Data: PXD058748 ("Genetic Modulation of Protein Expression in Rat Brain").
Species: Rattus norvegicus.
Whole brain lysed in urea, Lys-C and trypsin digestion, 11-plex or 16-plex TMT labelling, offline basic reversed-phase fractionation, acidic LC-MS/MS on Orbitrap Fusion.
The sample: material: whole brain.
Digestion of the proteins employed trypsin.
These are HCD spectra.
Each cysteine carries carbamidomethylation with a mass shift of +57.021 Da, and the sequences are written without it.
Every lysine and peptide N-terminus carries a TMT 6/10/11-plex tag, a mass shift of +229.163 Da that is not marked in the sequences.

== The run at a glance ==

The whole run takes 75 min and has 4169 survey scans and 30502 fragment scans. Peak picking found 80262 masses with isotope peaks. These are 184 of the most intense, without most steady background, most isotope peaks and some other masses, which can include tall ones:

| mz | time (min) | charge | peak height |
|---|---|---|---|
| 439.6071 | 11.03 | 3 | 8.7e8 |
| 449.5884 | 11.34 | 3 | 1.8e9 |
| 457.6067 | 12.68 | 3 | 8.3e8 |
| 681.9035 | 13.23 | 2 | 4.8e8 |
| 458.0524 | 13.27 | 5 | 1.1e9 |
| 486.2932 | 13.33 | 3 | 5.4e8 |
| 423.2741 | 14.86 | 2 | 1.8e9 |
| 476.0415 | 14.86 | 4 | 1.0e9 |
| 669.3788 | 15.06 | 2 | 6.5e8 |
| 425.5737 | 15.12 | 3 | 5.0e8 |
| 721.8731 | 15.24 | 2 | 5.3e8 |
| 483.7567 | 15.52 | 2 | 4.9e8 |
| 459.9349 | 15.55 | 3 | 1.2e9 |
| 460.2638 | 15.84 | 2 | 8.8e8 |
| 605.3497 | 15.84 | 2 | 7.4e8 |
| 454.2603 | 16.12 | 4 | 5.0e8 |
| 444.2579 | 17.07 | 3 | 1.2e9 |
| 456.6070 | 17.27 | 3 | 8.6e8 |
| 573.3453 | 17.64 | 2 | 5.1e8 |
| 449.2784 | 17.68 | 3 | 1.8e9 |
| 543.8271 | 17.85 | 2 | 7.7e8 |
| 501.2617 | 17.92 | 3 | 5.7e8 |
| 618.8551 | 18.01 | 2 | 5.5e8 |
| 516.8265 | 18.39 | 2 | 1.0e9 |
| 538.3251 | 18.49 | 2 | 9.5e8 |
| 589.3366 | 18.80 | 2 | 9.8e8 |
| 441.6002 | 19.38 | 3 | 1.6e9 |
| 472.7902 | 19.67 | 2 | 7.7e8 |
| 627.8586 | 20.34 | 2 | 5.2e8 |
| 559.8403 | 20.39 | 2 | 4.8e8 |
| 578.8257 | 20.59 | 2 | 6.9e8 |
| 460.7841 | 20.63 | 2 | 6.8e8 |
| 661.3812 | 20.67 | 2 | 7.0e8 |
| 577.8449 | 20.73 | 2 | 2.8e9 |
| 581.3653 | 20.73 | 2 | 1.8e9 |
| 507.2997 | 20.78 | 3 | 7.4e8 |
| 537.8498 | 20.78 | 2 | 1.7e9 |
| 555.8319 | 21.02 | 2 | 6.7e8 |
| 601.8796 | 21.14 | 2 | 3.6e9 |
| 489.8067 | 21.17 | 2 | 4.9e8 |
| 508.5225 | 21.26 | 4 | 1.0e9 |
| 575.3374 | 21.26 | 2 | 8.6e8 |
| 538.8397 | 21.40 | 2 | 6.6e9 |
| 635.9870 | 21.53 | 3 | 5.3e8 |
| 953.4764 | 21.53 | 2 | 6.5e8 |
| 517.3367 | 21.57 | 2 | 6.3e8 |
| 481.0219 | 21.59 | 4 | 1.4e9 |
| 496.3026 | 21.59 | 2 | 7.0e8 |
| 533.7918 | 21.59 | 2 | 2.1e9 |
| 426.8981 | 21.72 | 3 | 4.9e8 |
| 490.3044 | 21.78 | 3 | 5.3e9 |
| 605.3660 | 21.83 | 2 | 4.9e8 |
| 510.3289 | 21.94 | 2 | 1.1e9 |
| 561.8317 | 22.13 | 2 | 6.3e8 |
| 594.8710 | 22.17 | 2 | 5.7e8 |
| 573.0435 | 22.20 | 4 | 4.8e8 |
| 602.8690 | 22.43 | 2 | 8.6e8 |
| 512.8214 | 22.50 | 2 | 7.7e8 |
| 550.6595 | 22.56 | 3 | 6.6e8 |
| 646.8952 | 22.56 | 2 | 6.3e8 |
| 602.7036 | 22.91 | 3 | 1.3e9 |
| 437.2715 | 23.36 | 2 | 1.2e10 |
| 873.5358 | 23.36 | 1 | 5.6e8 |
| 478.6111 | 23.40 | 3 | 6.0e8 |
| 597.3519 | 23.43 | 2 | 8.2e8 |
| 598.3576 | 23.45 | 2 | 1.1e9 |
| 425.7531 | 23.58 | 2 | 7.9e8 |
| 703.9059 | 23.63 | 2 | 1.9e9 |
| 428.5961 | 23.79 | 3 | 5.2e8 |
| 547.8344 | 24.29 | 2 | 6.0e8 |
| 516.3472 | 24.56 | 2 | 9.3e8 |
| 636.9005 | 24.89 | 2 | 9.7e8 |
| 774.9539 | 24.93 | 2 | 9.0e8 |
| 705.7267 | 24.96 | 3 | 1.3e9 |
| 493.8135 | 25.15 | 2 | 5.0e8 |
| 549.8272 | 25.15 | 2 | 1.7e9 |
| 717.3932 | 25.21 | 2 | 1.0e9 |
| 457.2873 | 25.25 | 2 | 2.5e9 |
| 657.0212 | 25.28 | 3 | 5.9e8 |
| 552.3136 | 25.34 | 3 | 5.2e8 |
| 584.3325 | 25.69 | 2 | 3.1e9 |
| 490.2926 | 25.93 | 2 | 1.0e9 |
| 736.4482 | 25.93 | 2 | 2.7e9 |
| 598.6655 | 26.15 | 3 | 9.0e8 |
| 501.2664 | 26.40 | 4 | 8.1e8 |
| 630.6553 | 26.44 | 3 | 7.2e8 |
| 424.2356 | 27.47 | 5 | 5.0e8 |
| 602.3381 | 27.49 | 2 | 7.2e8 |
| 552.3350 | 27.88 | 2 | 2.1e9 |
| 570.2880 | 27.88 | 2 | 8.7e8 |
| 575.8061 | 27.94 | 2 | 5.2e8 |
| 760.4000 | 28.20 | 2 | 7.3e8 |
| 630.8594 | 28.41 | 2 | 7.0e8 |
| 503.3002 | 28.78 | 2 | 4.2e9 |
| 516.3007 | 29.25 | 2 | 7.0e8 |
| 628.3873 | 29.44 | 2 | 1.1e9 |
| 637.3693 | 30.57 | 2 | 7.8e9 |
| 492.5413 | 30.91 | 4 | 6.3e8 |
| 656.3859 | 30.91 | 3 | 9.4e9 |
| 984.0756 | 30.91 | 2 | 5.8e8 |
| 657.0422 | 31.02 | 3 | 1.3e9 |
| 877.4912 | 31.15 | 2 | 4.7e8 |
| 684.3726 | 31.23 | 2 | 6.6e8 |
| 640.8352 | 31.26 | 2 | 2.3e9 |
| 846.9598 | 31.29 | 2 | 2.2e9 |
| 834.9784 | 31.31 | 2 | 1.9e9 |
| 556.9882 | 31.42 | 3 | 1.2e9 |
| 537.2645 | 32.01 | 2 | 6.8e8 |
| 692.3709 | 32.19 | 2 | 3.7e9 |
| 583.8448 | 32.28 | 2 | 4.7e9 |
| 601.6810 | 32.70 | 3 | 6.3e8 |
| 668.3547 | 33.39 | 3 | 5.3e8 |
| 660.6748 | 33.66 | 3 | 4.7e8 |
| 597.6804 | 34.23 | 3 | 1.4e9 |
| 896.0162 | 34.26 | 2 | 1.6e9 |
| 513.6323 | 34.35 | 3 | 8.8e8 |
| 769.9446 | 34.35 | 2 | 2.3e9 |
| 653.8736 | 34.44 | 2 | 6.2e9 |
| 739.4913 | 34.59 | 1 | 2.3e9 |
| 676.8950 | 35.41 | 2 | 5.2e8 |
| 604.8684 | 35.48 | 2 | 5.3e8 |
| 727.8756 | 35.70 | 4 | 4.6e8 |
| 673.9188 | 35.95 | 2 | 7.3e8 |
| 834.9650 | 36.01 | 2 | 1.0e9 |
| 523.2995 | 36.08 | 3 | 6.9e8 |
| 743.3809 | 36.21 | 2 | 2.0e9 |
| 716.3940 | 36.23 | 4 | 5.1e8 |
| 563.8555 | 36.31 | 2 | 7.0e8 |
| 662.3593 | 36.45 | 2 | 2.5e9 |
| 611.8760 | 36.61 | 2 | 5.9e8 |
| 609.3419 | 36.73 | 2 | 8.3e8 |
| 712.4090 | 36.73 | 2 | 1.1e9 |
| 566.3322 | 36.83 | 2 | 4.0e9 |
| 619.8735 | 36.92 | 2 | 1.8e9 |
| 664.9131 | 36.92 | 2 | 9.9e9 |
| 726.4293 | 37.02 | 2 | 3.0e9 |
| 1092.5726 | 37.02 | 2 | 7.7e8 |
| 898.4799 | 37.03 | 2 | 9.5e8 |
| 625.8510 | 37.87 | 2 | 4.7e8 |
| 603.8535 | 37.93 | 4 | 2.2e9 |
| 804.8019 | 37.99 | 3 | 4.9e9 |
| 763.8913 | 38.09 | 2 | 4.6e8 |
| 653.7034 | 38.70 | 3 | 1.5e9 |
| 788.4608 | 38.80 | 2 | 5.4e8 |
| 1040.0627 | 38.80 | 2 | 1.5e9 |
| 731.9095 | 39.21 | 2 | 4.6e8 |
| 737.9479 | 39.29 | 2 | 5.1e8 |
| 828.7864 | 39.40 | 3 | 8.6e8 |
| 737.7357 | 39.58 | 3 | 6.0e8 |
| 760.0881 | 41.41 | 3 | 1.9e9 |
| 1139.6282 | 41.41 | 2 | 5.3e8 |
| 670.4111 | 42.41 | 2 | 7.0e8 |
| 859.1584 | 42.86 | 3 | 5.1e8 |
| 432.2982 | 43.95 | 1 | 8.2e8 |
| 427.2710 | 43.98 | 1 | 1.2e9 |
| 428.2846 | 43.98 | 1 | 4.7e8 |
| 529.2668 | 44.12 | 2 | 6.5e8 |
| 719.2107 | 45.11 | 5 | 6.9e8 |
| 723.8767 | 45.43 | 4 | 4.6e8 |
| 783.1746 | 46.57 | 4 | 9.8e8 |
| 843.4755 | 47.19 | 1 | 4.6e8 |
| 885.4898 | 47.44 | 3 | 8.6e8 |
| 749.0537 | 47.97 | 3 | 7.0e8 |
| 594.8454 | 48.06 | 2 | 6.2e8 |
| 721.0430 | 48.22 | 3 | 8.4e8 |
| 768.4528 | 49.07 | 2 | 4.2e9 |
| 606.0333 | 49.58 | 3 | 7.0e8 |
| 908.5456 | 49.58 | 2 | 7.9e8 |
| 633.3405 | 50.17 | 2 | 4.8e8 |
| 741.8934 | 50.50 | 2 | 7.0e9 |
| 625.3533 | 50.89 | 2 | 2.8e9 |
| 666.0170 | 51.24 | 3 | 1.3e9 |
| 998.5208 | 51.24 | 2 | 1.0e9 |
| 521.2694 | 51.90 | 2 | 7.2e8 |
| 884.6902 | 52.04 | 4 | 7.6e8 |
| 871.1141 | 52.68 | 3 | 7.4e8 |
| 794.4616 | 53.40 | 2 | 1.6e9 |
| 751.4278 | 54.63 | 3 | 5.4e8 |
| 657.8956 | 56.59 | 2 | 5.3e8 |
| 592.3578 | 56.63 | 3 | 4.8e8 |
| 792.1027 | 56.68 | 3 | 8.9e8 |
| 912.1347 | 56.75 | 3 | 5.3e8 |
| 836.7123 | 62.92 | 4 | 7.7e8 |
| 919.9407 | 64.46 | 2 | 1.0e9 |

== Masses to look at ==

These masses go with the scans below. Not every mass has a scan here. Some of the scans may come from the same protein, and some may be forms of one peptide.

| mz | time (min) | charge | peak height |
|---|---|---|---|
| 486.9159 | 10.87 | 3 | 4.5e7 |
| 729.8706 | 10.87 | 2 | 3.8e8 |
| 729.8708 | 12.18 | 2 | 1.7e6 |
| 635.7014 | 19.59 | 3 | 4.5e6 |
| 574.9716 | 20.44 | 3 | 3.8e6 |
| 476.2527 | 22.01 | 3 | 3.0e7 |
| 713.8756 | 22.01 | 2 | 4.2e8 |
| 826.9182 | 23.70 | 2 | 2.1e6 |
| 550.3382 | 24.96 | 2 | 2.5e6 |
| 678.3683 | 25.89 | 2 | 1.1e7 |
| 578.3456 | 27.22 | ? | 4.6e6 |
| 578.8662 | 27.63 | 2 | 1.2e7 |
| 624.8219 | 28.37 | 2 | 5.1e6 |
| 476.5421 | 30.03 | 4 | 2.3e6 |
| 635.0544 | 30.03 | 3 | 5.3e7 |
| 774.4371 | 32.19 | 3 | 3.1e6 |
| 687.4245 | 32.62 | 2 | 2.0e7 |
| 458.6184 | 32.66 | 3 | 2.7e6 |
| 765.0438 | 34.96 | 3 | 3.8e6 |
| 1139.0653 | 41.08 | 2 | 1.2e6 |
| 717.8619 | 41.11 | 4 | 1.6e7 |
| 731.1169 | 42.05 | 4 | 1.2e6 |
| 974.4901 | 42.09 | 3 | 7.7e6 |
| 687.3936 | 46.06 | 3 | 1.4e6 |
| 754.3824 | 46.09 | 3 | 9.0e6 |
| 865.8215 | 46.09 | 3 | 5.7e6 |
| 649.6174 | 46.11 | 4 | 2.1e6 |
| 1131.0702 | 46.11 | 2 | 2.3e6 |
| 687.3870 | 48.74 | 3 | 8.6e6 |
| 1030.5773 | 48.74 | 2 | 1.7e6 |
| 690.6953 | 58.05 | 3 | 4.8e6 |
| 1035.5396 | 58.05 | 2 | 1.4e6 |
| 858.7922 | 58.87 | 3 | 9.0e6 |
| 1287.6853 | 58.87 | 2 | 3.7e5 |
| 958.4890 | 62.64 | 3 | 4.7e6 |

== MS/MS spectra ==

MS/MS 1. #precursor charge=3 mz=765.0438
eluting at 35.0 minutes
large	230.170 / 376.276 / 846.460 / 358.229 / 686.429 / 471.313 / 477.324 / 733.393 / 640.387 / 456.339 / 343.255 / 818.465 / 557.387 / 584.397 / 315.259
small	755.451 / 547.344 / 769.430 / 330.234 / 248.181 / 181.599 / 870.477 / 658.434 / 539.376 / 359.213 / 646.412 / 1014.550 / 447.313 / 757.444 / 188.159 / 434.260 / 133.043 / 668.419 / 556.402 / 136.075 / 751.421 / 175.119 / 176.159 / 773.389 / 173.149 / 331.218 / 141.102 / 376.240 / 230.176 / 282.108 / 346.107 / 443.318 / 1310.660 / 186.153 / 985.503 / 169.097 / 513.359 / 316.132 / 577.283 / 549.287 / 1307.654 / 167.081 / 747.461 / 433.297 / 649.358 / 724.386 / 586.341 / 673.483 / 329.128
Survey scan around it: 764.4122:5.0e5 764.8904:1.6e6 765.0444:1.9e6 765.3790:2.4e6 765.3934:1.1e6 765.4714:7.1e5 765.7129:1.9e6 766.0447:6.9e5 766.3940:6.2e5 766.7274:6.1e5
Assignment: LLTECPAM(ox)M(ox)DTEYTK
Est. probability: 99%
Competing matches: none
From: Exportin-2 (Cse1l, A0ABK0L107)
Assignments: {"intact tag": 230.17, "y1": 376.28, "b5": 846.46, "b4": 686.43, "y2": 477.32, "y3": 640.39, "b2": 456.34, "b1": 343.26, "a5": 818.47, "b3": 557.39, "a1": 315.26, "y4": 769.43, "y5": 870.48, "a4": 658.43, "b3-H2O": 539.38, "b7": 1014.55, "immonium C(cam)": 133.04, "b4-H2O": 668.42, "immonium Y": 136.08, "y4-H2O": 751.42, "y6": 985.50, "internal PAM(ox)": 316.13, "internal CPA": 329.13}

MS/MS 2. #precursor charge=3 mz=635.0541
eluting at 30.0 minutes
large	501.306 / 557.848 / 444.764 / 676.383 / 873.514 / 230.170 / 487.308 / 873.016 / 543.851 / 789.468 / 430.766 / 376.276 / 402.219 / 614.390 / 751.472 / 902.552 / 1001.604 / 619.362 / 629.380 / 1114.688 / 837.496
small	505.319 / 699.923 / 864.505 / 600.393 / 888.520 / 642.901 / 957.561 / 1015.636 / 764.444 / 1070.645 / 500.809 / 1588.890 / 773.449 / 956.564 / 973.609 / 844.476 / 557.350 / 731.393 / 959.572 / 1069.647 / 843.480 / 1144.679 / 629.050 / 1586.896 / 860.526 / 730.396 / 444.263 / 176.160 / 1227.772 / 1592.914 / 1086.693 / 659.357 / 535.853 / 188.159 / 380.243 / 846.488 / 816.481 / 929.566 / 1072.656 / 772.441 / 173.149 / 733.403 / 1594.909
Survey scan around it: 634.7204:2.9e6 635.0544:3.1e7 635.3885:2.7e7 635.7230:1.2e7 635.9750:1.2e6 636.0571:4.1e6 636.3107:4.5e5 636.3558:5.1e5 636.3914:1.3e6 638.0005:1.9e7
Assignment: GDKELLIGNEK
Est. probability: 99%
Competing matches: none
From: Fibrinogen alpha chain (Fga, P06399)
Assignments: {"b5++": 501.31, "b6++": 557.85, "b4++": 444.76, "y4": 676.38, "intact tag": 230.17, "y2-H2O": 487.31, "y5": 789.47, "y1": 376.28, "b2": 402.22, "b7++": 614.39, "y9++": 751.47, "y6": 902.55, "b5": 1001.60, "y3": 619.36, "parent-NH3+++": 629.38, "b6": 1114.69, "y2": 505.32, "b9++": 699.92, "internal KEL": 600.39, "b4": 888.52, "b8++": 642.90, "y7": 1015.64, "b10++": 764.44, "a5": 973.61, "y8": 1144.68, "parent-H2O+++": 629.05, "a4": 860.53, "b7": 1227.77, "a6": 1086.69, "y4-NH3": 659.36, "b3++": 380.24, "y5-NH3": 772.44}

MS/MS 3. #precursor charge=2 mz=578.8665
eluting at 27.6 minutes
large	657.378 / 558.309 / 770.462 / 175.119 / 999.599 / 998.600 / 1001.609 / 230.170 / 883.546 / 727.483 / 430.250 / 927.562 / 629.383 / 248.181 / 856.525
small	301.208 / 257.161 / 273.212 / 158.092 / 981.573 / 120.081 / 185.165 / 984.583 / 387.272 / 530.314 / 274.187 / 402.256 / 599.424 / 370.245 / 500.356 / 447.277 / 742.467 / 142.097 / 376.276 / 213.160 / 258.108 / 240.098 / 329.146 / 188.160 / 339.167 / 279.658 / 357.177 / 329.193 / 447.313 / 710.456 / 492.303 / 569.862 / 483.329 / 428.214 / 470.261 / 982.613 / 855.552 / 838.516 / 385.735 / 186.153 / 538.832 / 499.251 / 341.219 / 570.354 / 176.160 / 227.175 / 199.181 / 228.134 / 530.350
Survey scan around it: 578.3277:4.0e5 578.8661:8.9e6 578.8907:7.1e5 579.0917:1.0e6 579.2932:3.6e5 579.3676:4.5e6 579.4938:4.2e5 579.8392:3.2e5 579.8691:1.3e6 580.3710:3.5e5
Assignment: AEQVILVR
Est. probability: 99%
Competing matches: none
From: Nectin cell adhesion molecule 2 (Nectin2, Q5FVC5)
Assignments: {"b4": 657.38, "b3": 558.31, "b5": 770.46, "y1": 175.12, "intact tag": 230.17, "b6": 883.55, "y6": 727.48, "b2": 430.25, "a4": 629.38, "y7": 856.53, "b1": 301.21, "y2-NH3": 257.16, "a1": 273.21, "y1-NH3": 158.09, "internal VI-CO": 185.17, "y3": 387.27, "a3": 530.31, "y2": 274.19, "a2": 402.26, "y5": 599.42, "y3-NH3": 370.25, "y4": 500.36, "a5": 742.47, "internal VI": 213.16, "internal EQ": 258.11, "internal EQ-H2O": 240.10, "internal EQV-H2O": 339.17, "internal EQV": 357.18, "y6-NH3": 710.46, "parent-H2O++": 569.86, "y4-NH3": 483.33, "internal EQVI": 470.26, "b7": 982.61, "a6": 855.55, "y7-H2O": 838.52, "internal QVI": 341.22, "parent-NH3++": 570.35, "internal IL": 227.18, "internal IL-CO": 199.18, "internal QV": 228.13}

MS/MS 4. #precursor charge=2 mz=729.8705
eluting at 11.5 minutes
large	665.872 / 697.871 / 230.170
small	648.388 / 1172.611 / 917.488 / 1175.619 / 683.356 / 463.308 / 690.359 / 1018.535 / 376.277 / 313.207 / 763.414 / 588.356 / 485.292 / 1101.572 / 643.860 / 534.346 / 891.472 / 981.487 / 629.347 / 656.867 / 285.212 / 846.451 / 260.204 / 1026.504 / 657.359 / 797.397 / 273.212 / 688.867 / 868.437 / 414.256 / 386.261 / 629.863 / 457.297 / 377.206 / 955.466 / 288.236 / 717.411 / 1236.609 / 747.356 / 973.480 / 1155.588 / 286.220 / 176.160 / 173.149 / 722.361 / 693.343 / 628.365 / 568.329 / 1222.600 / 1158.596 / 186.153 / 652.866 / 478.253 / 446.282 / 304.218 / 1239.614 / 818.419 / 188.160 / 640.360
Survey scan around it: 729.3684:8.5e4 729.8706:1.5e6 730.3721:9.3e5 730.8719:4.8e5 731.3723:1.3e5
Assignment: M(ox)TAM(ox)DNASK
Est. probability: 90%
Competing matches: none
From: ATP synthase F(1) complex subunit gamma, mitochondrial (Atp5f1c, P35435)
Assignments: {"parent-CH4SO++": 697.87, "intact tag": 230.17, "y4": 648.39, "y7-CH4SO": 917.49, "y2": 463.31, "y8-CH4SO": 1018.54, "y1": 376.28, "y5": 763.41, "b3-CH4SO": 485.29, "y3": 534.35, "y7": 981.49, "y6-CH4SO": 846.45, "b2-CH4SO": 414.26, "b1": 377.21, "b5-CH4SO": 747.36, "b2": 478.25, "y2-NH3": 446.28}

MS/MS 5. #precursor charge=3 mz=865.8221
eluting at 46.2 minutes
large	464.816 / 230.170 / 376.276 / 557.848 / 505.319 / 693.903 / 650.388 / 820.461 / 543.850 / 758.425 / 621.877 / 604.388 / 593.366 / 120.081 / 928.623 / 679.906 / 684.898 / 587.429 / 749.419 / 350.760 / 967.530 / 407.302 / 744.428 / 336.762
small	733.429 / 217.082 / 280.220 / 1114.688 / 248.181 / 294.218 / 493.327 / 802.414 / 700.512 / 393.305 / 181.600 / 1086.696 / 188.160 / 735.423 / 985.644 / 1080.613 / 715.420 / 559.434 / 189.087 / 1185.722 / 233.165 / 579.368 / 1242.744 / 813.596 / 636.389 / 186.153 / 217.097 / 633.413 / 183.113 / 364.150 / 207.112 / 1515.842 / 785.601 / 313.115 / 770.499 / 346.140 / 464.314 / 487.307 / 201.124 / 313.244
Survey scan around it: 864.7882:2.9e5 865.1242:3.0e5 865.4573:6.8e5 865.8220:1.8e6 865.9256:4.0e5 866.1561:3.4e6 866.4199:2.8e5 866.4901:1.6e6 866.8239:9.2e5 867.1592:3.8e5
Assignment: KLLDGEAGGSELFSEVEK
Est. probability: 99%
Competing matches: none
From: RCG51505, isoform CRA_a (Palm3, A6IYB5)
Assignments: {"b4++": 464.82, "intact tag": 230.17, "y1": 376.28, "b6++": 557.85, "y2": 505.32, "b10++": 693.90, "b9++": 650.39, "y5": 820.46, "b11++": 758.43, "b8++": 621.88, "y3": 604.39, "b7++": 593.37, "immonium F": 120.08, "b4": 928.62, "b10-H2O++": 684.90, "b1": 587.43, "b11-H2O++": 749.42, "b2++": 350.76, "y6": 967.53, "b3++": 407.30, "y4": 733.43, "internal SE": 217.08, "b6": 1114.69, "b1++": 294.22, "b5++": 493.33, "b2": 700.51, "a6": 1086.70, "b5": 985.64, "y7": 1080.61, "y4-H2O": 715.42, "a1": 559.43, "internal SE-CO": 189.09, "b7": 1185.72, "b8": 1242.74, "b3": 813.60, "internal FSE": 364.15, "b11": 1515.84, "a3": 785.60, "internal FSE-H2O": 346.14, "y2-H2O": 487.31}

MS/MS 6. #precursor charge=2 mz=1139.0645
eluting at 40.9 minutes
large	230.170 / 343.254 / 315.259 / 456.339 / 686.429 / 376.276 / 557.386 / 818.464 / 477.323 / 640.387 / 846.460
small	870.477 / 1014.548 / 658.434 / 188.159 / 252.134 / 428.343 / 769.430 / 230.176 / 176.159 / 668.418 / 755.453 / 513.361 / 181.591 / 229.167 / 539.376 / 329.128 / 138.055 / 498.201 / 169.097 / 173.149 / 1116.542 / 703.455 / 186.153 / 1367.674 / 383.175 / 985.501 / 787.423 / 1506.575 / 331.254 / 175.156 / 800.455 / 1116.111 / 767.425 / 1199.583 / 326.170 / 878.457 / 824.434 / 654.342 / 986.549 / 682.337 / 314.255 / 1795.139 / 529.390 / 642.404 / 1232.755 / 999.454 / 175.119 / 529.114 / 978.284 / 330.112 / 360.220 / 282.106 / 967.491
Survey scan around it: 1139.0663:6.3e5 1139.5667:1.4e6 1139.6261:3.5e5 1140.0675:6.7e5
Relative to scan 1, this peptide measures about 16.00 Da lighter. Shared peaks include scan 1's b5, b7, y1, y2, y3, y4, y5 and y6.
Assignment: LLTECPAM(ox)MDTEYTK
Est. probability: 90%
Competing matches: LLTECPAMM(ox)DTEYTK (5%)
From: Exportin-2 (Cse1l, A0ABK0L107)
Assignments for the first candidate: {"intact tag": 230.17, "b1": 343.25, "a1": 315.26, "b2": 456.34, "b4": 686.43, "y1": 376.28, "b3": 557.39, "a5": 818.46, "y2": 477.32, "y3": 640.39, "b5": 846.46, "y5": 870.48, "b7": 1014.55, "a4": 658.43, "a2": 428.34, "y4": 769.43, "b4-H2O": 668.42, "b3-H2O": 539.38, "internal CPA": 329.13, "internal PA": 169.10, "y7": 1116.54, "y10-CH4SO": 1367.67, "y6": 985.50, "y8-CH4SO": 1199.58, "a7": 986.55, "a3": 529.39, "y6-H2O": 967.49}

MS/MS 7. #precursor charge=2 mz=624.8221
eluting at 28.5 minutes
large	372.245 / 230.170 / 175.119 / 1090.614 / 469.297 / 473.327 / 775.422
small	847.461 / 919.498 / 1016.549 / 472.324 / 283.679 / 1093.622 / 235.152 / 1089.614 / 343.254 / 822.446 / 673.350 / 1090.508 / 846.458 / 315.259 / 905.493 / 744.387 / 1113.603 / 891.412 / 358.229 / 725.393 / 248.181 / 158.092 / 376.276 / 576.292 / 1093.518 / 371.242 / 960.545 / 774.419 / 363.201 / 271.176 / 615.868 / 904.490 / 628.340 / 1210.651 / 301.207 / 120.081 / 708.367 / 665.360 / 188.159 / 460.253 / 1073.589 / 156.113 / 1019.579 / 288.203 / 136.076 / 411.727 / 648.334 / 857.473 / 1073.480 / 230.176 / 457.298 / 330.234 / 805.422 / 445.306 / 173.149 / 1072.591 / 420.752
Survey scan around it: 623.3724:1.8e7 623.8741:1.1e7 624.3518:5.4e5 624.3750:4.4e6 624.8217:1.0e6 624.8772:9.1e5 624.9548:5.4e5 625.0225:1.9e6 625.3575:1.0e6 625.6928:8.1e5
Assignment: QWEALCGR
Est. probability: 90%
Competing matches: none
From: Nischarin (Nisch, Q4G017)
Assignments: {"intact tag": 230.17, "y1": 175.12, "b3": 673.35, "b4": 744.39, "y7": 891.41, "b1": 358.23, "y1-NH3": 158.09, "y5": 576.29, "b5": 857.47, "a1": 330.23}
Further peaks fit a co-eluting peptide: AAPPPPPPPPPPLGADR [z=3] - b2 372.25, b3 469.30, y6 628.34, y7 725.39, y8 822.45, y9 919.50, y10 1016.55, y11 1113.60, y12 1210.65

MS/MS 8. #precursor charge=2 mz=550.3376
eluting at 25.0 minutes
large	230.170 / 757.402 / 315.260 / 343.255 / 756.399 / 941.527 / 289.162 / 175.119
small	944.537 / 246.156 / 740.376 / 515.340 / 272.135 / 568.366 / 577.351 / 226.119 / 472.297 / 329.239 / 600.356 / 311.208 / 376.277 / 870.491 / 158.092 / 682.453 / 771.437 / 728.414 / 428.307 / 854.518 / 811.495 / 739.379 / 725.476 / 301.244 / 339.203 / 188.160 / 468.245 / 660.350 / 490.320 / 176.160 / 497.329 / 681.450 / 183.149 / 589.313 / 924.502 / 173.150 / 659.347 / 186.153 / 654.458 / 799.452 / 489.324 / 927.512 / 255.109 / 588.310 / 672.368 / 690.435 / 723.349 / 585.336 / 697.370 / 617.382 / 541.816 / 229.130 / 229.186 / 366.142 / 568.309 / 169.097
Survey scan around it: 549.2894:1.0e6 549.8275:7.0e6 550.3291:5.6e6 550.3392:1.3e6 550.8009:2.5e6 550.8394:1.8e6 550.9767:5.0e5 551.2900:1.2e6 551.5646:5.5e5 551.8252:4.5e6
Assignment: VVSPLEAR
Est. probability: 99%
Competing matches: none
From: Mitofusin-1 (Mfn1, Q8R4Z9)
Assignments: {"intact tag": 230.17, "y1": 175.12, "y2": 246.16, "b3": 515.34, "b1": 329.24, "y1-NH3": 158.09, "y7": 771.44, "b2": 428.31, "b6": 854.52, "b5": 725.48, "a1": 301.24, "b3-H2O": 497.33, "y6": 672.37, "y5": 585.34, "y2-NH3": 229.13, "y5-NH3": 568.31}
Further peaks fit a co-eluting peptide: IPAGLENR [z=2] - y2 289.16, b4 568.37, y5 588.31, y6 659.35, b5 681.45, y7 756.40

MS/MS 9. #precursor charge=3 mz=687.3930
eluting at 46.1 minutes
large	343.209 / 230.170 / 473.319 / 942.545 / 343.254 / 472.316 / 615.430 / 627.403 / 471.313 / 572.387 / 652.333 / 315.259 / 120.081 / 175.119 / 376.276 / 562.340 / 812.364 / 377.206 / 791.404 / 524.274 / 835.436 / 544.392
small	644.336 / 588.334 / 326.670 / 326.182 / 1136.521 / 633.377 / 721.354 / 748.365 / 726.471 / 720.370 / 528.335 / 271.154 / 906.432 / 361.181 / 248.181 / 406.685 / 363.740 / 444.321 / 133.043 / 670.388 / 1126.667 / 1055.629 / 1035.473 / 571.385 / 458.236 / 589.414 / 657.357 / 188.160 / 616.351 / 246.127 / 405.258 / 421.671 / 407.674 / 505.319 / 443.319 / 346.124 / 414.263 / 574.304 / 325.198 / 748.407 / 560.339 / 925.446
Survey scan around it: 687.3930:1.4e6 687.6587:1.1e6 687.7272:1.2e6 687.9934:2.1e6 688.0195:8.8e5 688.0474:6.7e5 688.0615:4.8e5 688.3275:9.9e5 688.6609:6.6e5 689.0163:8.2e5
Assignment: LQGVVTDLAVSDAGEK
Est. probability: 99%
Competing matches: none
From: Rho guanine nucleotide exchange factor 28 (Arhgef28, P0C6P5)
Assignments: {"intact tag": 230.17, "b7": 942.55, "b1": 343.25, "b4": 627.40, "b2": 471.31, "a1": 315.26, "y1": 376.28, "y3": 562.34, "y6": 835.44, "y4": 633.38, "b5": 726.47, "b3": 528.34, "b9": 1126.67, "b8": 1055.63, "y4-NH3": 616.35, "y2": 505.32, "a2": 443.32, "y5": 748.41}

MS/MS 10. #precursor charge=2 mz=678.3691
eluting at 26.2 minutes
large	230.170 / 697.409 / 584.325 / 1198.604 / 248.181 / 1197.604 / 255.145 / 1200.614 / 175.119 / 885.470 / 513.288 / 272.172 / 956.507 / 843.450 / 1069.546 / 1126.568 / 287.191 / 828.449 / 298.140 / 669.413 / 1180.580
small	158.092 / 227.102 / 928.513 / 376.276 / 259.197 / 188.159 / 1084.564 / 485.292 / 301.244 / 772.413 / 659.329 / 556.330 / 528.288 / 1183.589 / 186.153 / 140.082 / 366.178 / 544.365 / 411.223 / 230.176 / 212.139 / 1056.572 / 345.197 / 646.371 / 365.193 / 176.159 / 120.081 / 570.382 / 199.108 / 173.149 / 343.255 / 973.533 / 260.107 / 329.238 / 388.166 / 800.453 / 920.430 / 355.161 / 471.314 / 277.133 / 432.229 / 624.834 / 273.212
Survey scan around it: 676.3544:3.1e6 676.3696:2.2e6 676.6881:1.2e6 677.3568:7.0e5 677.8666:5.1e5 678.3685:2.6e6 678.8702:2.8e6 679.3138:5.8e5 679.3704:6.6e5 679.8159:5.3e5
Assignment: GPEALMGAQPR
Est. probability: 99%
Competing matches: none
From: RCG51505, isoform CRA_a (Palm3, A6IYB5)
Assignments: {"intact tag": 230.17, "b5": 697.41, "b4": 584.33, "y2-NH3": 255.15, "y1": 175.12, "b7": 885.47, "b3": 513.29, "y2": 272.17, "b8": 956.51, "y8": 843.45, "y10": 1069.55, "b1": 287.19, "b6": 828.45, "internal PEA": 298.14, "a5": 669.41, "y1-NH3": 158.09, "internal PE": 227.10, "a8": 928.51, "a1": 259.20, "b9": 1084.56, "a3": 485.29, "y7": 772.41, "y6": 659.33, "a4": 556.33, "y5": 528.29, "internal PEAL": 411.22, "a9": 1056.57, "internal PE-CO": 199.11, "internal MGA": 260.11, "internal MGAQ": 388.17, "a6": 800.45}

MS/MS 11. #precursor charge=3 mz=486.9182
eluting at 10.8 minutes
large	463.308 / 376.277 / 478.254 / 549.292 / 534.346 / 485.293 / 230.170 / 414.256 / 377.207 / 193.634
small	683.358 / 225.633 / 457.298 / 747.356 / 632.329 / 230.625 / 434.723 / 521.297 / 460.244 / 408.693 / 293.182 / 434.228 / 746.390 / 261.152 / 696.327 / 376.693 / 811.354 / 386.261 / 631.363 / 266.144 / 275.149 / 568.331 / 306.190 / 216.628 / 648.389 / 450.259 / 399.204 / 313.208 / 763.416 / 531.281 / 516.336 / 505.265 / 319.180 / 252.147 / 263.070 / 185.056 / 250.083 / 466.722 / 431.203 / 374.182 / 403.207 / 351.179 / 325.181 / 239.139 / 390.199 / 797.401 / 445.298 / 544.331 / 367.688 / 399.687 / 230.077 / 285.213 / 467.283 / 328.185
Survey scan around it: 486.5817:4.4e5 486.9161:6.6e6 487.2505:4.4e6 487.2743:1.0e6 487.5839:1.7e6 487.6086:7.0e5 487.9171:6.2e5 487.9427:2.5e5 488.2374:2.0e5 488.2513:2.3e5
Same neutral mass as scan 4, in a different charge state. Shared peaks include that scan's b1, b2, y1, y2, y3, y4 and y5.
Assignment: M(ox)TAM(ox)DNASK
Est. probability: 99%
Competing matches: none
From: ATP synthase F(1) complex subunit gamma, mitochondrial (Atp5f1c, P35435)
Assignments: {"y2": 463.31, "y1": 376.28, "b2": 478.25, "b3": 549.29, "y3": 534.35, "b3-CH4SO": 485.29, "intact tag": 230.17, "b2-CH4SO": 414.26, "b1": 377.21, "b5-CH4SO": 747.36, "b4-CH4SO": 632.33, "a3": 521.30, "b2-H2O": 460.24, "y5-NH3": 746.39, "b4": 696.33, "b5": 811.35, "y4-NH3": 631.36, "y4": 648.39, "a2": 450.26, "y5": 763.42, "b3-H2O": 531.28, "y3-H2O": 516.34, "internal M(ox)D": 263.07, "y2-H2O": 445.30, "internal DN": 230.08}

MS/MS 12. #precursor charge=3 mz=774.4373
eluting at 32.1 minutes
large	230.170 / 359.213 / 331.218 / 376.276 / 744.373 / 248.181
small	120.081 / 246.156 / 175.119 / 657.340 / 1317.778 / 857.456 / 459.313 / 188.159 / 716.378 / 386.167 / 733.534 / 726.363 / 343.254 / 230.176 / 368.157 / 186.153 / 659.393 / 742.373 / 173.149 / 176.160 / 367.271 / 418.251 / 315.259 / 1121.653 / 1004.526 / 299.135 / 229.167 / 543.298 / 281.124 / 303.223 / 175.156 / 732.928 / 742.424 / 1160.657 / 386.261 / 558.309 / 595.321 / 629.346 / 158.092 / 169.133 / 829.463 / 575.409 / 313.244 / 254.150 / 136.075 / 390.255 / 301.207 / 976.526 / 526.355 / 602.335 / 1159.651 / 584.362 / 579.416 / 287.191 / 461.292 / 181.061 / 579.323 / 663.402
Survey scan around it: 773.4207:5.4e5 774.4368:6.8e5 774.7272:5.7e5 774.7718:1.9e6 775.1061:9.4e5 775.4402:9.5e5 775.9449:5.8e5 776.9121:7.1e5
Assignment: EPSNSIFPVGSEDKK
Est. probability: 99%
Competing matches: none
From: Contactin-3 (Cntn3, Q62682)
Assignments: {"intact tag": 230.17, "b1": 359.21, "a1": 331.22, "y1": 376.28, "b5": 744.37, "immonium F": 120.08, "b4": 657.34, "y8": 1317.78, "b6": 857.46, "a5": 716.38, "internal PSNS": 386.17, "y2": 733.53, "b5-H2O": 726.36, "y8++": 659.39, "y2++": 367.27, "y6": 1121.65, "b7": 1004.53, "internal PSN": 299.14, "b3": 543.30, "internal PSN-H2O": 281.12, "y9++": 732.93, "a4": 629.35, "a6": 829.46, "internal PVG": 254.15, "a7": 976.53, "internal EDK": 602.34}

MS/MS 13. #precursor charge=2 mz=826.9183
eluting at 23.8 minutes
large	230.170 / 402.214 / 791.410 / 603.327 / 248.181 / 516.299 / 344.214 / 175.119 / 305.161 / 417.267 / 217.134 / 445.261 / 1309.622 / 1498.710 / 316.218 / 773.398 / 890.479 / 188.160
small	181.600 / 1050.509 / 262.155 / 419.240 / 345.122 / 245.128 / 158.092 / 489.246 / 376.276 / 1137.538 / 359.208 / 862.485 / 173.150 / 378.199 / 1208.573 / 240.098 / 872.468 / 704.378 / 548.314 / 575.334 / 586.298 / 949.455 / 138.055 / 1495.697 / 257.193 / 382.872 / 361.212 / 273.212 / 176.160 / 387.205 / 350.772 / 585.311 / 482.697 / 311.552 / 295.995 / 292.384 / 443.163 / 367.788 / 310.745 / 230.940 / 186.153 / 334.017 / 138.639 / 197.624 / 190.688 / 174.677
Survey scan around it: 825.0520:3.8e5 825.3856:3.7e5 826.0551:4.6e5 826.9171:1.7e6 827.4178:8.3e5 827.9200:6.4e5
Assignment: NTASTSVCPSPFR
Est. probability: 99%
Competing matches: none
From: Receptor-type tyrosine-protein phosphatase R (Ptprr, O08617)
Assignments: {"intact tag": 230.17, "y3-NH3": 402.21, "b6": 791.41, "b4": 603.33, "b3": 516.30, "b1": 344.21, "y1": 175.12, "y2-NH3": 305.16, "a2": 417.27, "internal PF-CO": 217.13, "b2": 445.26, "y12": 1309.62, "a1": 316.22, "b6-H2O": 773.40, "b7": 890.48, "b8": 1050.51, "y3": 419.24, "internal CPS": 345.12, "internal PF": 245.13, "y1-NH3": 158.09, "y4-NH3": 489.25, "y10": 1137.54, "a7": 862.49, "y11": 1208.57, "b7-H2O": 872.47, "b5": 704.38, "a4": 575.33, "b4-NH3": 586.30, "y8": 949.46}

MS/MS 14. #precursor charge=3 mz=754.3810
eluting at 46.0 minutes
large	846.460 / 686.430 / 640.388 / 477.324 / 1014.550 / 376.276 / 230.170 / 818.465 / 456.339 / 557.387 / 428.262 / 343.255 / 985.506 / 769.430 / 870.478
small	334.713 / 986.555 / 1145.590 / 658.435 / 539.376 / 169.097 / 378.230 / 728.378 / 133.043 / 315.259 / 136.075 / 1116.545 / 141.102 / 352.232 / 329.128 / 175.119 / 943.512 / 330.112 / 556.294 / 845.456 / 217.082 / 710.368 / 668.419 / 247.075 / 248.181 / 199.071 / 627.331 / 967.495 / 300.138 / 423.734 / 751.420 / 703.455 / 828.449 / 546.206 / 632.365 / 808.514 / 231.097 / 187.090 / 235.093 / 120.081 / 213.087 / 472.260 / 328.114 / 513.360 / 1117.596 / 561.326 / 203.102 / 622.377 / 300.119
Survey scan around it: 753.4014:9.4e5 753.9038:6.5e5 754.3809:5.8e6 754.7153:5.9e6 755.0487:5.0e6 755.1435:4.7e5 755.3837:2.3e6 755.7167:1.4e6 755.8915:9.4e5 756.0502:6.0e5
Compared with scan 6, the neutral mass is about 15.99 Da lighter. Shared peaks include that scan's b7, y1, y2, y3, y4, y5, y6 and y7.
Assignment: LLTECPAMMDTEYTK
Est. probability: 99%
Competing matches: none
From: Exportin-2 (Cse1l, A0ABK0L107)
Assignments: {"b5": 846.46, "b4": 686.43, "y3": 640.39, "y2": 477.32, "b7": 1014.55, "y1": 376.28, "intact tag": 230.17, "a5": 818.47, "b2": 456.34, "b3": 557.39, "b1": 343.26, "y6": 985.51, "y4": 769.43, "y5": 870.48, "a7": 986.56, "b8": 1145.59, "a4": 658.44, "b3-H2O": 539.38, "internal PA": 169.10, "immonium C(cam)": 133.04, "a1": 315.26, "immonium Y": 136.08, "y7": 1116.55, "internal PA-CO": 141.10, "internal CPA": 329.13, "b6": 943.51, "internal DT": 217.08, "b4-H2O": 668.42, "internal MD": 247.08, "internal DT-H2O": 199.07, "y6-H2O": 967.50, "internal PAM": 300.14, "y4-H2O": 751.42, "b5-H2O": 828.45, "internal PAMMD": 546.21, "internal TE": 231.10, "internal TE-H2O": 213.09, "a8": 1117.60, "internal TE-CO": 203.10, "y3-H2O": 622.38}

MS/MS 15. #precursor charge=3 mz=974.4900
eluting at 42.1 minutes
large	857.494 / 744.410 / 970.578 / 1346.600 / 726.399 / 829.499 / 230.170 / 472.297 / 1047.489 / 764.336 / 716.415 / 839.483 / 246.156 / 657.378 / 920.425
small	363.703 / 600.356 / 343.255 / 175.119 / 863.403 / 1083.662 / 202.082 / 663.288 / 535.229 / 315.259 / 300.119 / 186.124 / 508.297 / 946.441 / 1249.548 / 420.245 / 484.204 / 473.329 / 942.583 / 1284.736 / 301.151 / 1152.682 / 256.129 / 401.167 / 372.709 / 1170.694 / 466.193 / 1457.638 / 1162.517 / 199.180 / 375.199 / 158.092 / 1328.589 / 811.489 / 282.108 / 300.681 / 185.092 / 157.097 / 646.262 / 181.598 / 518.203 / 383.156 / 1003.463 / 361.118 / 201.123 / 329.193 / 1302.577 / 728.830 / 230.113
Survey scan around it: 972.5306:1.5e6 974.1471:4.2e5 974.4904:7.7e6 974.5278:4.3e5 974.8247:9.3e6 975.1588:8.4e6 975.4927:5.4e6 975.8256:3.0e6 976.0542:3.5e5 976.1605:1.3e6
Assignment: IEQGSLILSNVQPSDTM(ox)VTQCEAR
Est. probability: 99%
Competing matches: none
From: Neural cell adhesion molecule L1 (L1cam, Q05695)
Assignments: {"b6": 857.49, "b5": 744.41, "b7": 970.58, "y12-CH4SO": 1346.60, "b5-H2O": 726.40, "a6": 829.50, "intact tag": 230.17, "b2": 472.30, "y9-CH4SO": 1047.49, "y6": 764.34, "a5": 716.42, "b6-H2O": 839.48, "y2": 246.16, "b4": 657.38, "b3": 600.36, "b1": 343.26, "y1": 175.12, "y7": 863.40, "b8": 1083.66, "internal SN": 202.08, "y5": 663.29, "y4": 535.23, "a1": 315.26, "internal PSD": 300.12, "y8-CH4SO": 946.44, "y11-CH4SO": 1249.55, "a7": 942.58, "b10": 1284.74, "internal SNV": 301.15, "b9-H2O": 1152.68, "internal PSDT": 401.17, "b9": 1170.69, "y10-CH4SO": 1162.52, "y3": 375.20, "y1-NH3": 158.09, "internal PSD-H2O": 282.11, "internal PS": 185.09, "internal PS-CO": 157.10, "y5-NH3": 646.26, "y4-NH3": 518.20, "internal CEA": 361.12, "internal SL": 201.12, "internal TQ": 230.11}

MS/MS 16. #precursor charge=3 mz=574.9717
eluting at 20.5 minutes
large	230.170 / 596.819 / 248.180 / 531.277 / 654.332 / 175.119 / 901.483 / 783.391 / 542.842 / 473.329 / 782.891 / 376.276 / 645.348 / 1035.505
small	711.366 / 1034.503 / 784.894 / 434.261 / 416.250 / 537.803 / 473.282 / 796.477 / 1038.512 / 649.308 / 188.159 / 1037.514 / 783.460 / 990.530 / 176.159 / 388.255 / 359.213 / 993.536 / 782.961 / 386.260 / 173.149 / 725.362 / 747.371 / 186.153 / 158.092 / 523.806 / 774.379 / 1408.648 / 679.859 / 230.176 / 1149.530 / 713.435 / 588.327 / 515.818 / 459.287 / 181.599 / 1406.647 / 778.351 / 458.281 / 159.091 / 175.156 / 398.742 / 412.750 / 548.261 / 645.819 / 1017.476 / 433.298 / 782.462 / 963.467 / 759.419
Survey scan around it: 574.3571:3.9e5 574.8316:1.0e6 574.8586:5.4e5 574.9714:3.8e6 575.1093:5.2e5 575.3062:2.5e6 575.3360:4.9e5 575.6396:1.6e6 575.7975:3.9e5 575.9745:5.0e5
Assignment: WDGKETNCVR
Est. probability: 99%
Competing matches: none
From: Fatty acid-binding protein, brain (Fabp7, P55051)
Assignments: {"intact tag": 230.17, "y8++": 596.82, "b2": 531.28, "y9++": 654.33, "y1": 175.12, "b7++": 645.35, "b1": 416.25, "b5++": 537.80, "b4++": 473.28, "y5": 649.31, "a1": 388.26, "b8++": 725.36, "y1-NH3": 158.09, "b6++": 588.33, "y6": 778.35, "immonium W": 159.09, "y4": 548.26, "y9-NH3++": 645.82}

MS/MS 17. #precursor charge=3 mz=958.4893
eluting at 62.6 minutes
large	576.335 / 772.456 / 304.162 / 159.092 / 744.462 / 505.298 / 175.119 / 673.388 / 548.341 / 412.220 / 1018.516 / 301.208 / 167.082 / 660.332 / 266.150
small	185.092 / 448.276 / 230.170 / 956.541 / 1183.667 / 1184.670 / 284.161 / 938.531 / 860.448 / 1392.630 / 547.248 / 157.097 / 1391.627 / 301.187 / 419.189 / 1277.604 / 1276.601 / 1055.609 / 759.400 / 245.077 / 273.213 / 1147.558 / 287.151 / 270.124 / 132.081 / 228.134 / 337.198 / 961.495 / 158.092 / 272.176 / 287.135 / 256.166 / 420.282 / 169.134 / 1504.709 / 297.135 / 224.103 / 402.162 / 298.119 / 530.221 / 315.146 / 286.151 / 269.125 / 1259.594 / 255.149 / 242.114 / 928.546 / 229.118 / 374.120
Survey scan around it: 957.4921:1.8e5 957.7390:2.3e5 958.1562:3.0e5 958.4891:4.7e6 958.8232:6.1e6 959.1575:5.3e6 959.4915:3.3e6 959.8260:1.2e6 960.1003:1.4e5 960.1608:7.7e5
Assignment: AFGAPVPSVQWLDEEGTTVLQDER
Est. probability: 99%
Competing matches: none
From: Neural cell adhesion molecule L1 (L1cam, Q05695)
Assignments: {"b4": 576.34, "b6": 772.46, "y2": 304.16, "immonium W": 159.09, "a6": 744.46, "b3": 505.30, "y1": 175.12, "b5": 673.39, "a4": 548.34, "internal PSVQ": 412.22, "y9": 1018.52, "b1": 301.21, "internal PS-H2O": 167.08, "y5": 660.33, "internal VPS-H2O": 266.15, "internal PS": 185.09, "b2": 448.28, "intact tag": 230.17, "b8": 956.54, "b10": 1183.67, "b10 iso1": 1184.67, "internal VPS": 284.16, "b8-H2O": 938.53, "y7": 860.45, "y12 iso1": 1392.63, "y4": 547.25, "internal PS-CO": 157.10, "y12": 1391.63, "y3": 419.19, "y11 iso1": 1277.60, "y11": 1276.60, "b9": 1055.61, "y6": 759.40, "internal DE": 245.08, "a1": 273.21, "y10": 1147.56, "internal QW-CO": 287.15, "internal VQ": 228.13, "y8": 961.50, "y1-NH3": 158.09, "y2-NH3": 287.14, "a2": 420.28, "y13": 1504.71, "y3-NH3": 402.16, "y4-NH3": 530.22, "internal QW": 315.15, "y2-H2O": 286.15, "a8": 928.55, "internal LD": 229.12, "internal DEE": 374.12}

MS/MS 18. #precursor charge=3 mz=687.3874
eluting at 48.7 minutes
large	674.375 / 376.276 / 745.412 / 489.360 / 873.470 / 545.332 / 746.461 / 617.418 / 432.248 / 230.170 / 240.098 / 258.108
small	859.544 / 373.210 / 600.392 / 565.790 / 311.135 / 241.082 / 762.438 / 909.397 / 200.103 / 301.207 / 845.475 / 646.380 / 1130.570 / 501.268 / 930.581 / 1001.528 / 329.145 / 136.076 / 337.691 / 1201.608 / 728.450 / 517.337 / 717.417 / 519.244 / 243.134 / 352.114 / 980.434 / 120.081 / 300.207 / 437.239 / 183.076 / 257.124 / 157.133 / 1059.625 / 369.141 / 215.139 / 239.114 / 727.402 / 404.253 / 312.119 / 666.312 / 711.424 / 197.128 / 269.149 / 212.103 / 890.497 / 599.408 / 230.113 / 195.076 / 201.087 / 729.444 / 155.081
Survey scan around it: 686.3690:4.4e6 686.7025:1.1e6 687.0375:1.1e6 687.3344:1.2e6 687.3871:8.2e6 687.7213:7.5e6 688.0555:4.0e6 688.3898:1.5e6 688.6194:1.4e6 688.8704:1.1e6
Assignment: AMLEAQQEALEQLK
Est. probability: 99%
Competing matches: none
From: Large ribosomal subunit protein mL40 (Mrpl40, P83565)
Assignments: {"b4": 674.38, "y1": 376.28, "b5": 745.41, "y2": 489.36, "b6": 873.47, "b3": 545.33, "y4": 746.46, "y3": 617.42, "b2": 432.25, "intact tag": 230.17, "internal QE-H2O": 240.10, "internal QE": 258.11, "y5": 859.54, "y3-NH3": 600.39, "internal EAQ-H2O": 311.14, "internal AQ": 200.10, "b1": 301.21, "a6": 845.48, "a4": 646.38, "b8": 1130.57, "y6": 930.58, "b7": 1001.53, "internal EAQ": 329.15, "b9": 1201.61, "y4-H2O": 728.45, "a3": 517.34, "a5": 717.42, "internal LE": 243.13, "internal EA-H2O": 183.08, "internal QQ": 257.12, "y7": 1059.63, "internal LE-CO": 215.14, "b5-H2O": 727.40, "a2": 404.25, "y3-H2O": 599.41, "internal QE-CO": 230.11, "internal EA": 201.09}

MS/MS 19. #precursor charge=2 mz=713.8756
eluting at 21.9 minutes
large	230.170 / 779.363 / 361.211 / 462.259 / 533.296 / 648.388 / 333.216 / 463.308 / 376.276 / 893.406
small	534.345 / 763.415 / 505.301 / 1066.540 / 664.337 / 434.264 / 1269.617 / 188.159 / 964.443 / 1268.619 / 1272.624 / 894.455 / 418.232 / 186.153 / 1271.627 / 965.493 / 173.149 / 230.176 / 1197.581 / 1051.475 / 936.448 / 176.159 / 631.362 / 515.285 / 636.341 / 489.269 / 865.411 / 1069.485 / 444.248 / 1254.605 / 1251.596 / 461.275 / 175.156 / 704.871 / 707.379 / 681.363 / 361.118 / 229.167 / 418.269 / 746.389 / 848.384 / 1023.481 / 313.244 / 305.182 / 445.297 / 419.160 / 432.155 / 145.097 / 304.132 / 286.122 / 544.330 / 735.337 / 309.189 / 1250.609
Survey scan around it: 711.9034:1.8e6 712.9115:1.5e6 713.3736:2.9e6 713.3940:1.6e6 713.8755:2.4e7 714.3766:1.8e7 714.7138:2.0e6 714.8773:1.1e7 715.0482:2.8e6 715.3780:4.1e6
Relative to scan 4, the neutral mass is about 31.99 Da lighter. Shared peaks include scan 4's y1, y2, y3, y4 and y5.
Assignment: MTAMDNASK
Est. probability: 99%
Competing matches: none
From: ATP synthase F(1) complex subunit gamma, mitochondrial (Atp5f1c, P35435)
Assignments: {"intact tag": 230.17, "b5": 779.36, "b1": 361.21, "b2": 462.26, "b3": 533.30, "y4": 648.39, "a1": 333.22, "y2": 463.31, "y1": 376.28, "b6": 893.41, "y3": 534.35, "y5": 763.42, "a3": 505.30, "y8": 1066.54, "b4": 664.34, "a2": 434.26, "b7": 964.44, "y6": 894.46, "y7": 965.49, "b8": 1051.48, "a7": 936.45, "y4-NH3": 631.36, "b3-H2O": 515.29, "a4": 636.34, "a6": 865.41, "b2-H2O": 444.25, "parent-H2O++": 704.87, "internal MDN": 361.12, "y5-NH3": 746.39, "a8": 1023.48, "y2-H2O": 445.30, "internal TAMD": 419.16, "internal AMDN": 432.16, "internal TAM": 304.13, "internal TAM-H2O": 286.12}

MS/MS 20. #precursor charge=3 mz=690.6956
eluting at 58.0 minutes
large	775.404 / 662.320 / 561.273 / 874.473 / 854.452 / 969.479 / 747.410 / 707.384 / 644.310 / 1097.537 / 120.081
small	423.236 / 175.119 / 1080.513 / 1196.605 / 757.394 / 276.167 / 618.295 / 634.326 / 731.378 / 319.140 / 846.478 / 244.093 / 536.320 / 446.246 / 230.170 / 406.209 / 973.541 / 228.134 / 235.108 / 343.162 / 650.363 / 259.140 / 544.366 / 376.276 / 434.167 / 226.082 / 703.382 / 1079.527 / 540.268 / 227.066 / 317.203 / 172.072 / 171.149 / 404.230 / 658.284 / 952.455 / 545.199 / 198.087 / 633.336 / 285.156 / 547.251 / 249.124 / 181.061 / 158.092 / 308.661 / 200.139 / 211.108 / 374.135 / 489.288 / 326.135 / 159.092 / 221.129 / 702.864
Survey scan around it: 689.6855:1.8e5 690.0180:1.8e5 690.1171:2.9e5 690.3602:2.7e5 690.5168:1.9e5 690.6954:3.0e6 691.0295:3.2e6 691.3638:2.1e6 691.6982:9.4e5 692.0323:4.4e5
Assignment: SEDTLVVQDFGNIFTR
Est. probability: 99%
Competing matches: none
From: Carboxypeptidase (Ctsa, A6JXC2)
Assignments: {"b5": 775.40, "b4": 662.32, "b3": 561.27, "b6": 874.47, "y7": 854.45, "y8": 969.48, "a5": 747.41, "y6": 707.38, "b4-H2O": 644.31, "y9": 1097.54, "immonium F": 120.08, "y3": 423.24, "y1": 175.12, "y9-NH3": 1080.51, "y10": 1196.61, "b5-H2O": 757.39, "y2": 276.17, "a4": 634.33, "internal FGN": 319.14, "a6": 846.48, "internal QD": 244.09, "y4": 536.32, "b2": 446.25, "intact tag": 230.17, "y3-NH3": 406.21, "b7": 973.54, "internal VQ": 228.13, "internal VQD": 343.16, "y5": 650.36, "y2-NH3": 259.14, "internal DFGN": 434.17, "y9-H2O": 1079.53, "y9-H2O++": 540.27, "b1": 317.20, "internal GN": 172.07, "y8-NH3": 952.46, "y5-NH3": 633.34, "internal GNI": 285.16, "internal FT": 249.12, "y1-NH3": 158.09, "internal VQ-CO": 200.14, "internal FT-CO": 221.13}

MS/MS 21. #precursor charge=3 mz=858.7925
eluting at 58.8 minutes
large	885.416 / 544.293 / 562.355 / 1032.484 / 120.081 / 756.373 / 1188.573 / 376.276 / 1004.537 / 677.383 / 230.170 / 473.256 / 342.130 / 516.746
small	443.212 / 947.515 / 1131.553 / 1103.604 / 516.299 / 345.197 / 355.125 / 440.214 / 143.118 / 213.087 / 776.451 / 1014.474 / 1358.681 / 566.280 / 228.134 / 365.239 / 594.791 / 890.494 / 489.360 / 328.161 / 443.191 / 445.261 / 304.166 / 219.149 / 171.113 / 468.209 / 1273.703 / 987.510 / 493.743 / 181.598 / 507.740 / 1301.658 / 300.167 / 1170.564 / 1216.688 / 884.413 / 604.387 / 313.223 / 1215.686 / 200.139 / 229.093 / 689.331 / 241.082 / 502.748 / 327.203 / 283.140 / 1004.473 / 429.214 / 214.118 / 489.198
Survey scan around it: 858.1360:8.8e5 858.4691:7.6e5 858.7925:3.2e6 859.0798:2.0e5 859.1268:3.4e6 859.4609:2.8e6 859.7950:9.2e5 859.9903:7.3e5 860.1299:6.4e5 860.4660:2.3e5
Assignment: DQAPDEFVGLGLVGGNVDWK
Est. probability: 99%
Competing matches: none
From: Brefeldin A-inhibited guanine nucleotide-exchange protein 1 (Arfgef1, D4A631)
Assignments: {"b6": 885.42, "b3": 544.29, "y2": 562.36, "b7": 1032.48, "immonium F": 120.08, "b5": 756.37, "b9": 1188.57, "y1": 376.28, "y7": 1004.54, "y3": 677.38, "intact tag": 230.17, "b2": 473.26, "internal PDE": 342.13, "y6": 947.52, "b8": 1131.55, "y8": 1103.60, "a3": 516.30, "b1": 345.20, "internal GL-CO": 143.12, "internal PD": 213.09, "y4": 776.45, "b7-H2O": 1014.47, "b11": 1358.68, "internal GLG": 228.13, "y5": 890.49, "internal VGGN": 328.16, "a2": 445.26, "internal FVG": 304.17, "internal GL": 171.11, "y10": 1273.70, "y7-NH3": 987.51, "b10": 1301.66, "b9-H2O": 1170.56, "y9": 1216.69, "internal GGN": 229.09, "internal VGLG": 327.20, "internal NV": 214.12, "internal PDEF": 489.20}

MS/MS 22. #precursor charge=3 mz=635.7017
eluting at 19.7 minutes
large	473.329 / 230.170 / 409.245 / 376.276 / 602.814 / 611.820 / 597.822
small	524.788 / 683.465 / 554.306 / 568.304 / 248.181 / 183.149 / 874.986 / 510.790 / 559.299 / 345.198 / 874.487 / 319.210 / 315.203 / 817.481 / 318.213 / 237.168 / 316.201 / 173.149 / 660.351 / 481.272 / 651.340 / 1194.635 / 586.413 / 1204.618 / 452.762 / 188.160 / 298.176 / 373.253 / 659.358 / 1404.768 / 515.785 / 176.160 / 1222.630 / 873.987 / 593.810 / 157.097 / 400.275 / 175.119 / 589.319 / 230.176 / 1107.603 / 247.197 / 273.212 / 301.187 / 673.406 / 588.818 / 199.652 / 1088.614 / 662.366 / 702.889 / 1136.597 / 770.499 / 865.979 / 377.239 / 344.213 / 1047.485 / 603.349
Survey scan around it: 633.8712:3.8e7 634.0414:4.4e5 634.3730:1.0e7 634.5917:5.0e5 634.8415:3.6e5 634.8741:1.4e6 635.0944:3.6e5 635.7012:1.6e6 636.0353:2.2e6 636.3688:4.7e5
Assignment: DKDSGSSSPLPK
Est. probability: 99%
Competing matches: none
From: Glucocorticoid-induced transcript 1 protein (Glcci1, A0A0G2JU60)
Assignments: {"y2": 473.33, "intact tag": 230.17, "b3++": 409.25, "y1": 376.28, "b8-H2O++": 602.81, "b8++": 611.82, "b6++": 524.79, "y4": 683.47, "b7++": 568.30, "b7-H2O++": 559.30, "b1": 345.20, "b3": 817.48, "y2++": 237.17, "b9++": 660.35, "b5++": 481.27, "b9-H2O++": 651.34, "a8": 1194.64, "y3": 586.41, "b8-H2O": 1204.62, "b4++": 452.76, "internal SPL": 298.18, "b6-H2O++": 515.79, "b8": 1222.63, "y10-NH3++": 593.81, "y9": 1088.61, "y5": 770.50, "y5-NH3++": 377.24}

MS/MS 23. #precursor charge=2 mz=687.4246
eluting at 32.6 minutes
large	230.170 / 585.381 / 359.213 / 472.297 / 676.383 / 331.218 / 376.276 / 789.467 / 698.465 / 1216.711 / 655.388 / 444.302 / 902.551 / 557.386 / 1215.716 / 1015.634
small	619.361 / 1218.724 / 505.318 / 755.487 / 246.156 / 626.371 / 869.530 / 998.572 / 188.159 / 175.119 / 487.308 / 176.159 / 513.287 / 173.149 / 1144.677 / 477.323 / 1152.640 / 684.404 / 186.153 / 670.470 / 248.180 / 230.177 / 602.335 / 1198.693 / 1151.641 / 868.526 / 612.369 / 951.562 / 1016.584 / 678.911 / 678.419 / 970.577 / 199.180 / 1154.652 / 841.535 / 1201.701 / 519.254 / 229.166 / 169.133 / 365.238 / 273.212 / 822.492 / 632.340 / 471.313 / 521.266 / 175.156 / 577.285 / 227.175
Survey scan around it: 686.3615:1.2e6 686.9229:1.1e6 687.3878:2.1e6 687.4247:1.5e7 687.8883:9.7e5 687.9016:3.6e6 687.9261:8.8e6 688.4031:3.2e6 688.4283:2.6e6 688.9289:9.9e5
Relative to scan 2, the neutral mass is about 529.31 Da lighter. The peaks in common include that scan's y1, y2, y3, y4, y5, y6 and y7. Shifted by that mass: that scan's b4 to 359.21 (b1 here), b5 to 472.30 (b2 here), b6 to 585.38 (b3 here), b7 to 698.47 (b4 here).
Assignment: ELLIGNEK
Est. probability: 99%
Competing matches: none
From: Fibrinogen alpha chain (Fga, P06399)
Assignments: {"intact tag": 230.17, "b3": 585.38, "b1": 359.21, "b2": 472.30, "y4": 676.38, "a1": 331.22, "y1": 376.28, "y5": 789.47, "b4": 698.47, "a2": 444.30, "y6": 902.55, "a3": 557.39, "y7": 1015.63, "y3": 619.36, "y2": 505.32, "b5": 755.49, "b6": 869.53, "b7": 998.57, "y2-H2O": 487.31, "a4": 670.47, "y3-NH3": 602.34, "parent-NH3++": 678.91, "parent-H2O++": 678.42, "a7": 970.58, "internal LL-CO": 199.18, "a6": 841.54, "internal LL": 227.18}

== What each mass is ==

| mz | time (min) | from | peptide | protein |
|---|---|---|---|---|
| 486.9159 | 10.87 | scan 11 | M(ox)TAM(ox)DNASK | Atp5f1c |
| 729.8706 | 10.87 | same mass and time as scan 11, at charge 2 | M(ox)TAM(ox)DNASK | Atp5f1c |
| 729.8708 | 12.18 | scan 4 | M(ox)TAM(ox)DNASK | Atp5f1c |
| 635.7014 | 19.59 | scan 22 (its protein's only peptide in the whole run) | DKDSGSSSPLPK | Glcci1 (rests on one peptide) |
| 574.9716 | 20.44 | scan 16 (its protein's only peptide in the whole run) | WDGKETNCVR | Fabp7 (rests on one peptide) |
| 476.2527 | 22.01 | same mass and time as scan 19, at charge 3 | MTAMDNASK | Atp5f1c |
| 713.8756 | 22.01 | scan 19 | MTAMDNASK | Atp5f1c |
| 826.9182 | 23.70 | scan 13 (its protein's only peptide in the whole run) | NTASTSVCPSPFR | Ptprr (rests on one peptide) |
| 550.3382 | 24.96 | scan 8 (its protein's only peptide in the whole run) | VVSPLEAR | Mfn1 (rests on one peptide) |
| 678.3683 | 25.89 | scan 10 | GPEALMGAQPR | Palm3 |
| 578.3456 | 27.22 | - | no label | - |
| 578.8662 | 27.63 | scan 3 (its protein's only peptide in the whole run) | AEQVILVR | Nectin2 (rests on one peptide) |
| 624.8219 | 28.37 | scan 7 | QWEALCGR | Nisch |
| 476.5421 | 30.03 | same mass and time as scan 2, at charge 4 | GDKELLIGNEK | Fga |
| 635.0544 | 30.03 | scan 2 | GDKELLIGNEK | Fga |
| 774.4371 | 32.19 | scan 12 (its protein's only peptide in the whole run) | EPSNSIFPVGSEDKK | Cntn3 (rests on one peptide) |
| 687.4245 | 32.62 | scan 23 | ELLIGNEK | Fga |
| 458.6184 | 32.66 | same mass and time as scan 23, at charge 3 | ELLIGNEK | Fga |
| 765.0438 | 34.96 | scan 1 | LLTECPAM(ox)M(ox)DTEYTK | Cse1l |
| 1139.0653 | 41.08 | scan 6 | LLTECPAM(ox)MDTEYTK (site uncertain) | Cse1l |
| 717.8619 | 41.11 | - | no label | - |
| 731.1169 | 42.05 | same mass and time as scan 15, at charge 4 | IEQGSLILSNVQPSDTM(ox)VTQCEAR | L1cam |
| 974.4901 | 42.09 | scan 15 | IEQGSLILSNVQPSDTM(ox)VTQCEAR | L1cam |
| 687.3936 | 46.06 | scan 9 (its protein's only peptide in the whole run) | LQGVVTDLAVSDAGEK | Arhgef28 (rests on one peptide) |
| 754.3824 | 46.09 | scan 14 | LLTECPAMMDTEYTK | Cse1l |
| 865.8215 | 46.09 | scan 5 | KLLDGEAGGSELFSEVEK | Palm3 |
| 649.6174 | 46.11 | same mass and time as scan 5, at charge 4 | KLLDGEAGGSELFSEVEK | Palm3 |
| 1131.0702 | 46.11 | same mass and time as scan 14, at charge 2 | LLTECPAMMDTEYTK | Cse1l |
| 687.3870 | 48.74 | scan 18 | AMLEAQQEALEQLK | Mrpl40 |
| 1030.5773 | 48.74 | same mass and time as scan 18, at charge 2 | AMLEAQQEALEQLK | Mrpl40 |
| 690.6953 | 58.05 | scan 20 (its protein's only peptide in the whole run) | SEDTLVVQDFGNIFTR | Ctsa (rests on one peptide) |
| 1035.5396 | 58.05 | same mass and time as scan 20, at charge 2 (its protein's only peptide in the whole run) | SEDTLVVQDFGNIFTR | Ctsa (rests on one peptide) |
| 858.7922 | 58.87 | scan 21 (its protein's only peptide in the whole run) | DQAPDEFVGLGLVGGNVDWK | Arfgef1 (rests on one peptide) |
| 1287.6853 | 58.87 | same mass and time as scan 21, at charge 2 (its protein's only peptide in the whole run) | DQAPDEFVGLGLVGGNVDWK | Arfgef1 (rests on one peptide) |
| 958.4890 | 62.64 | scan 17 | AFGAPVPSVQWLDEEGTTVLQDER | L1cam |

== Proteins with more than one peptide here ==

- Scans 2 and 23: 2 peptides of Fibrinogen alpha chain (Fga, P06399). These scans cover residues 381-391 of its 782 residues.
- Scans 5 and 10: 2 peptides of RCG51505, isoform CRA_a (Palm3, A6IYB5). These scans cover residues 382-392 and 574-591 of its 733 residues.
- Scans 15 and 17: 2 peptides of Neural cell adhesion molecule L1 (L1cam, Q05695). These scans cover residues 383-406 and 449-472 of its 1259 residues.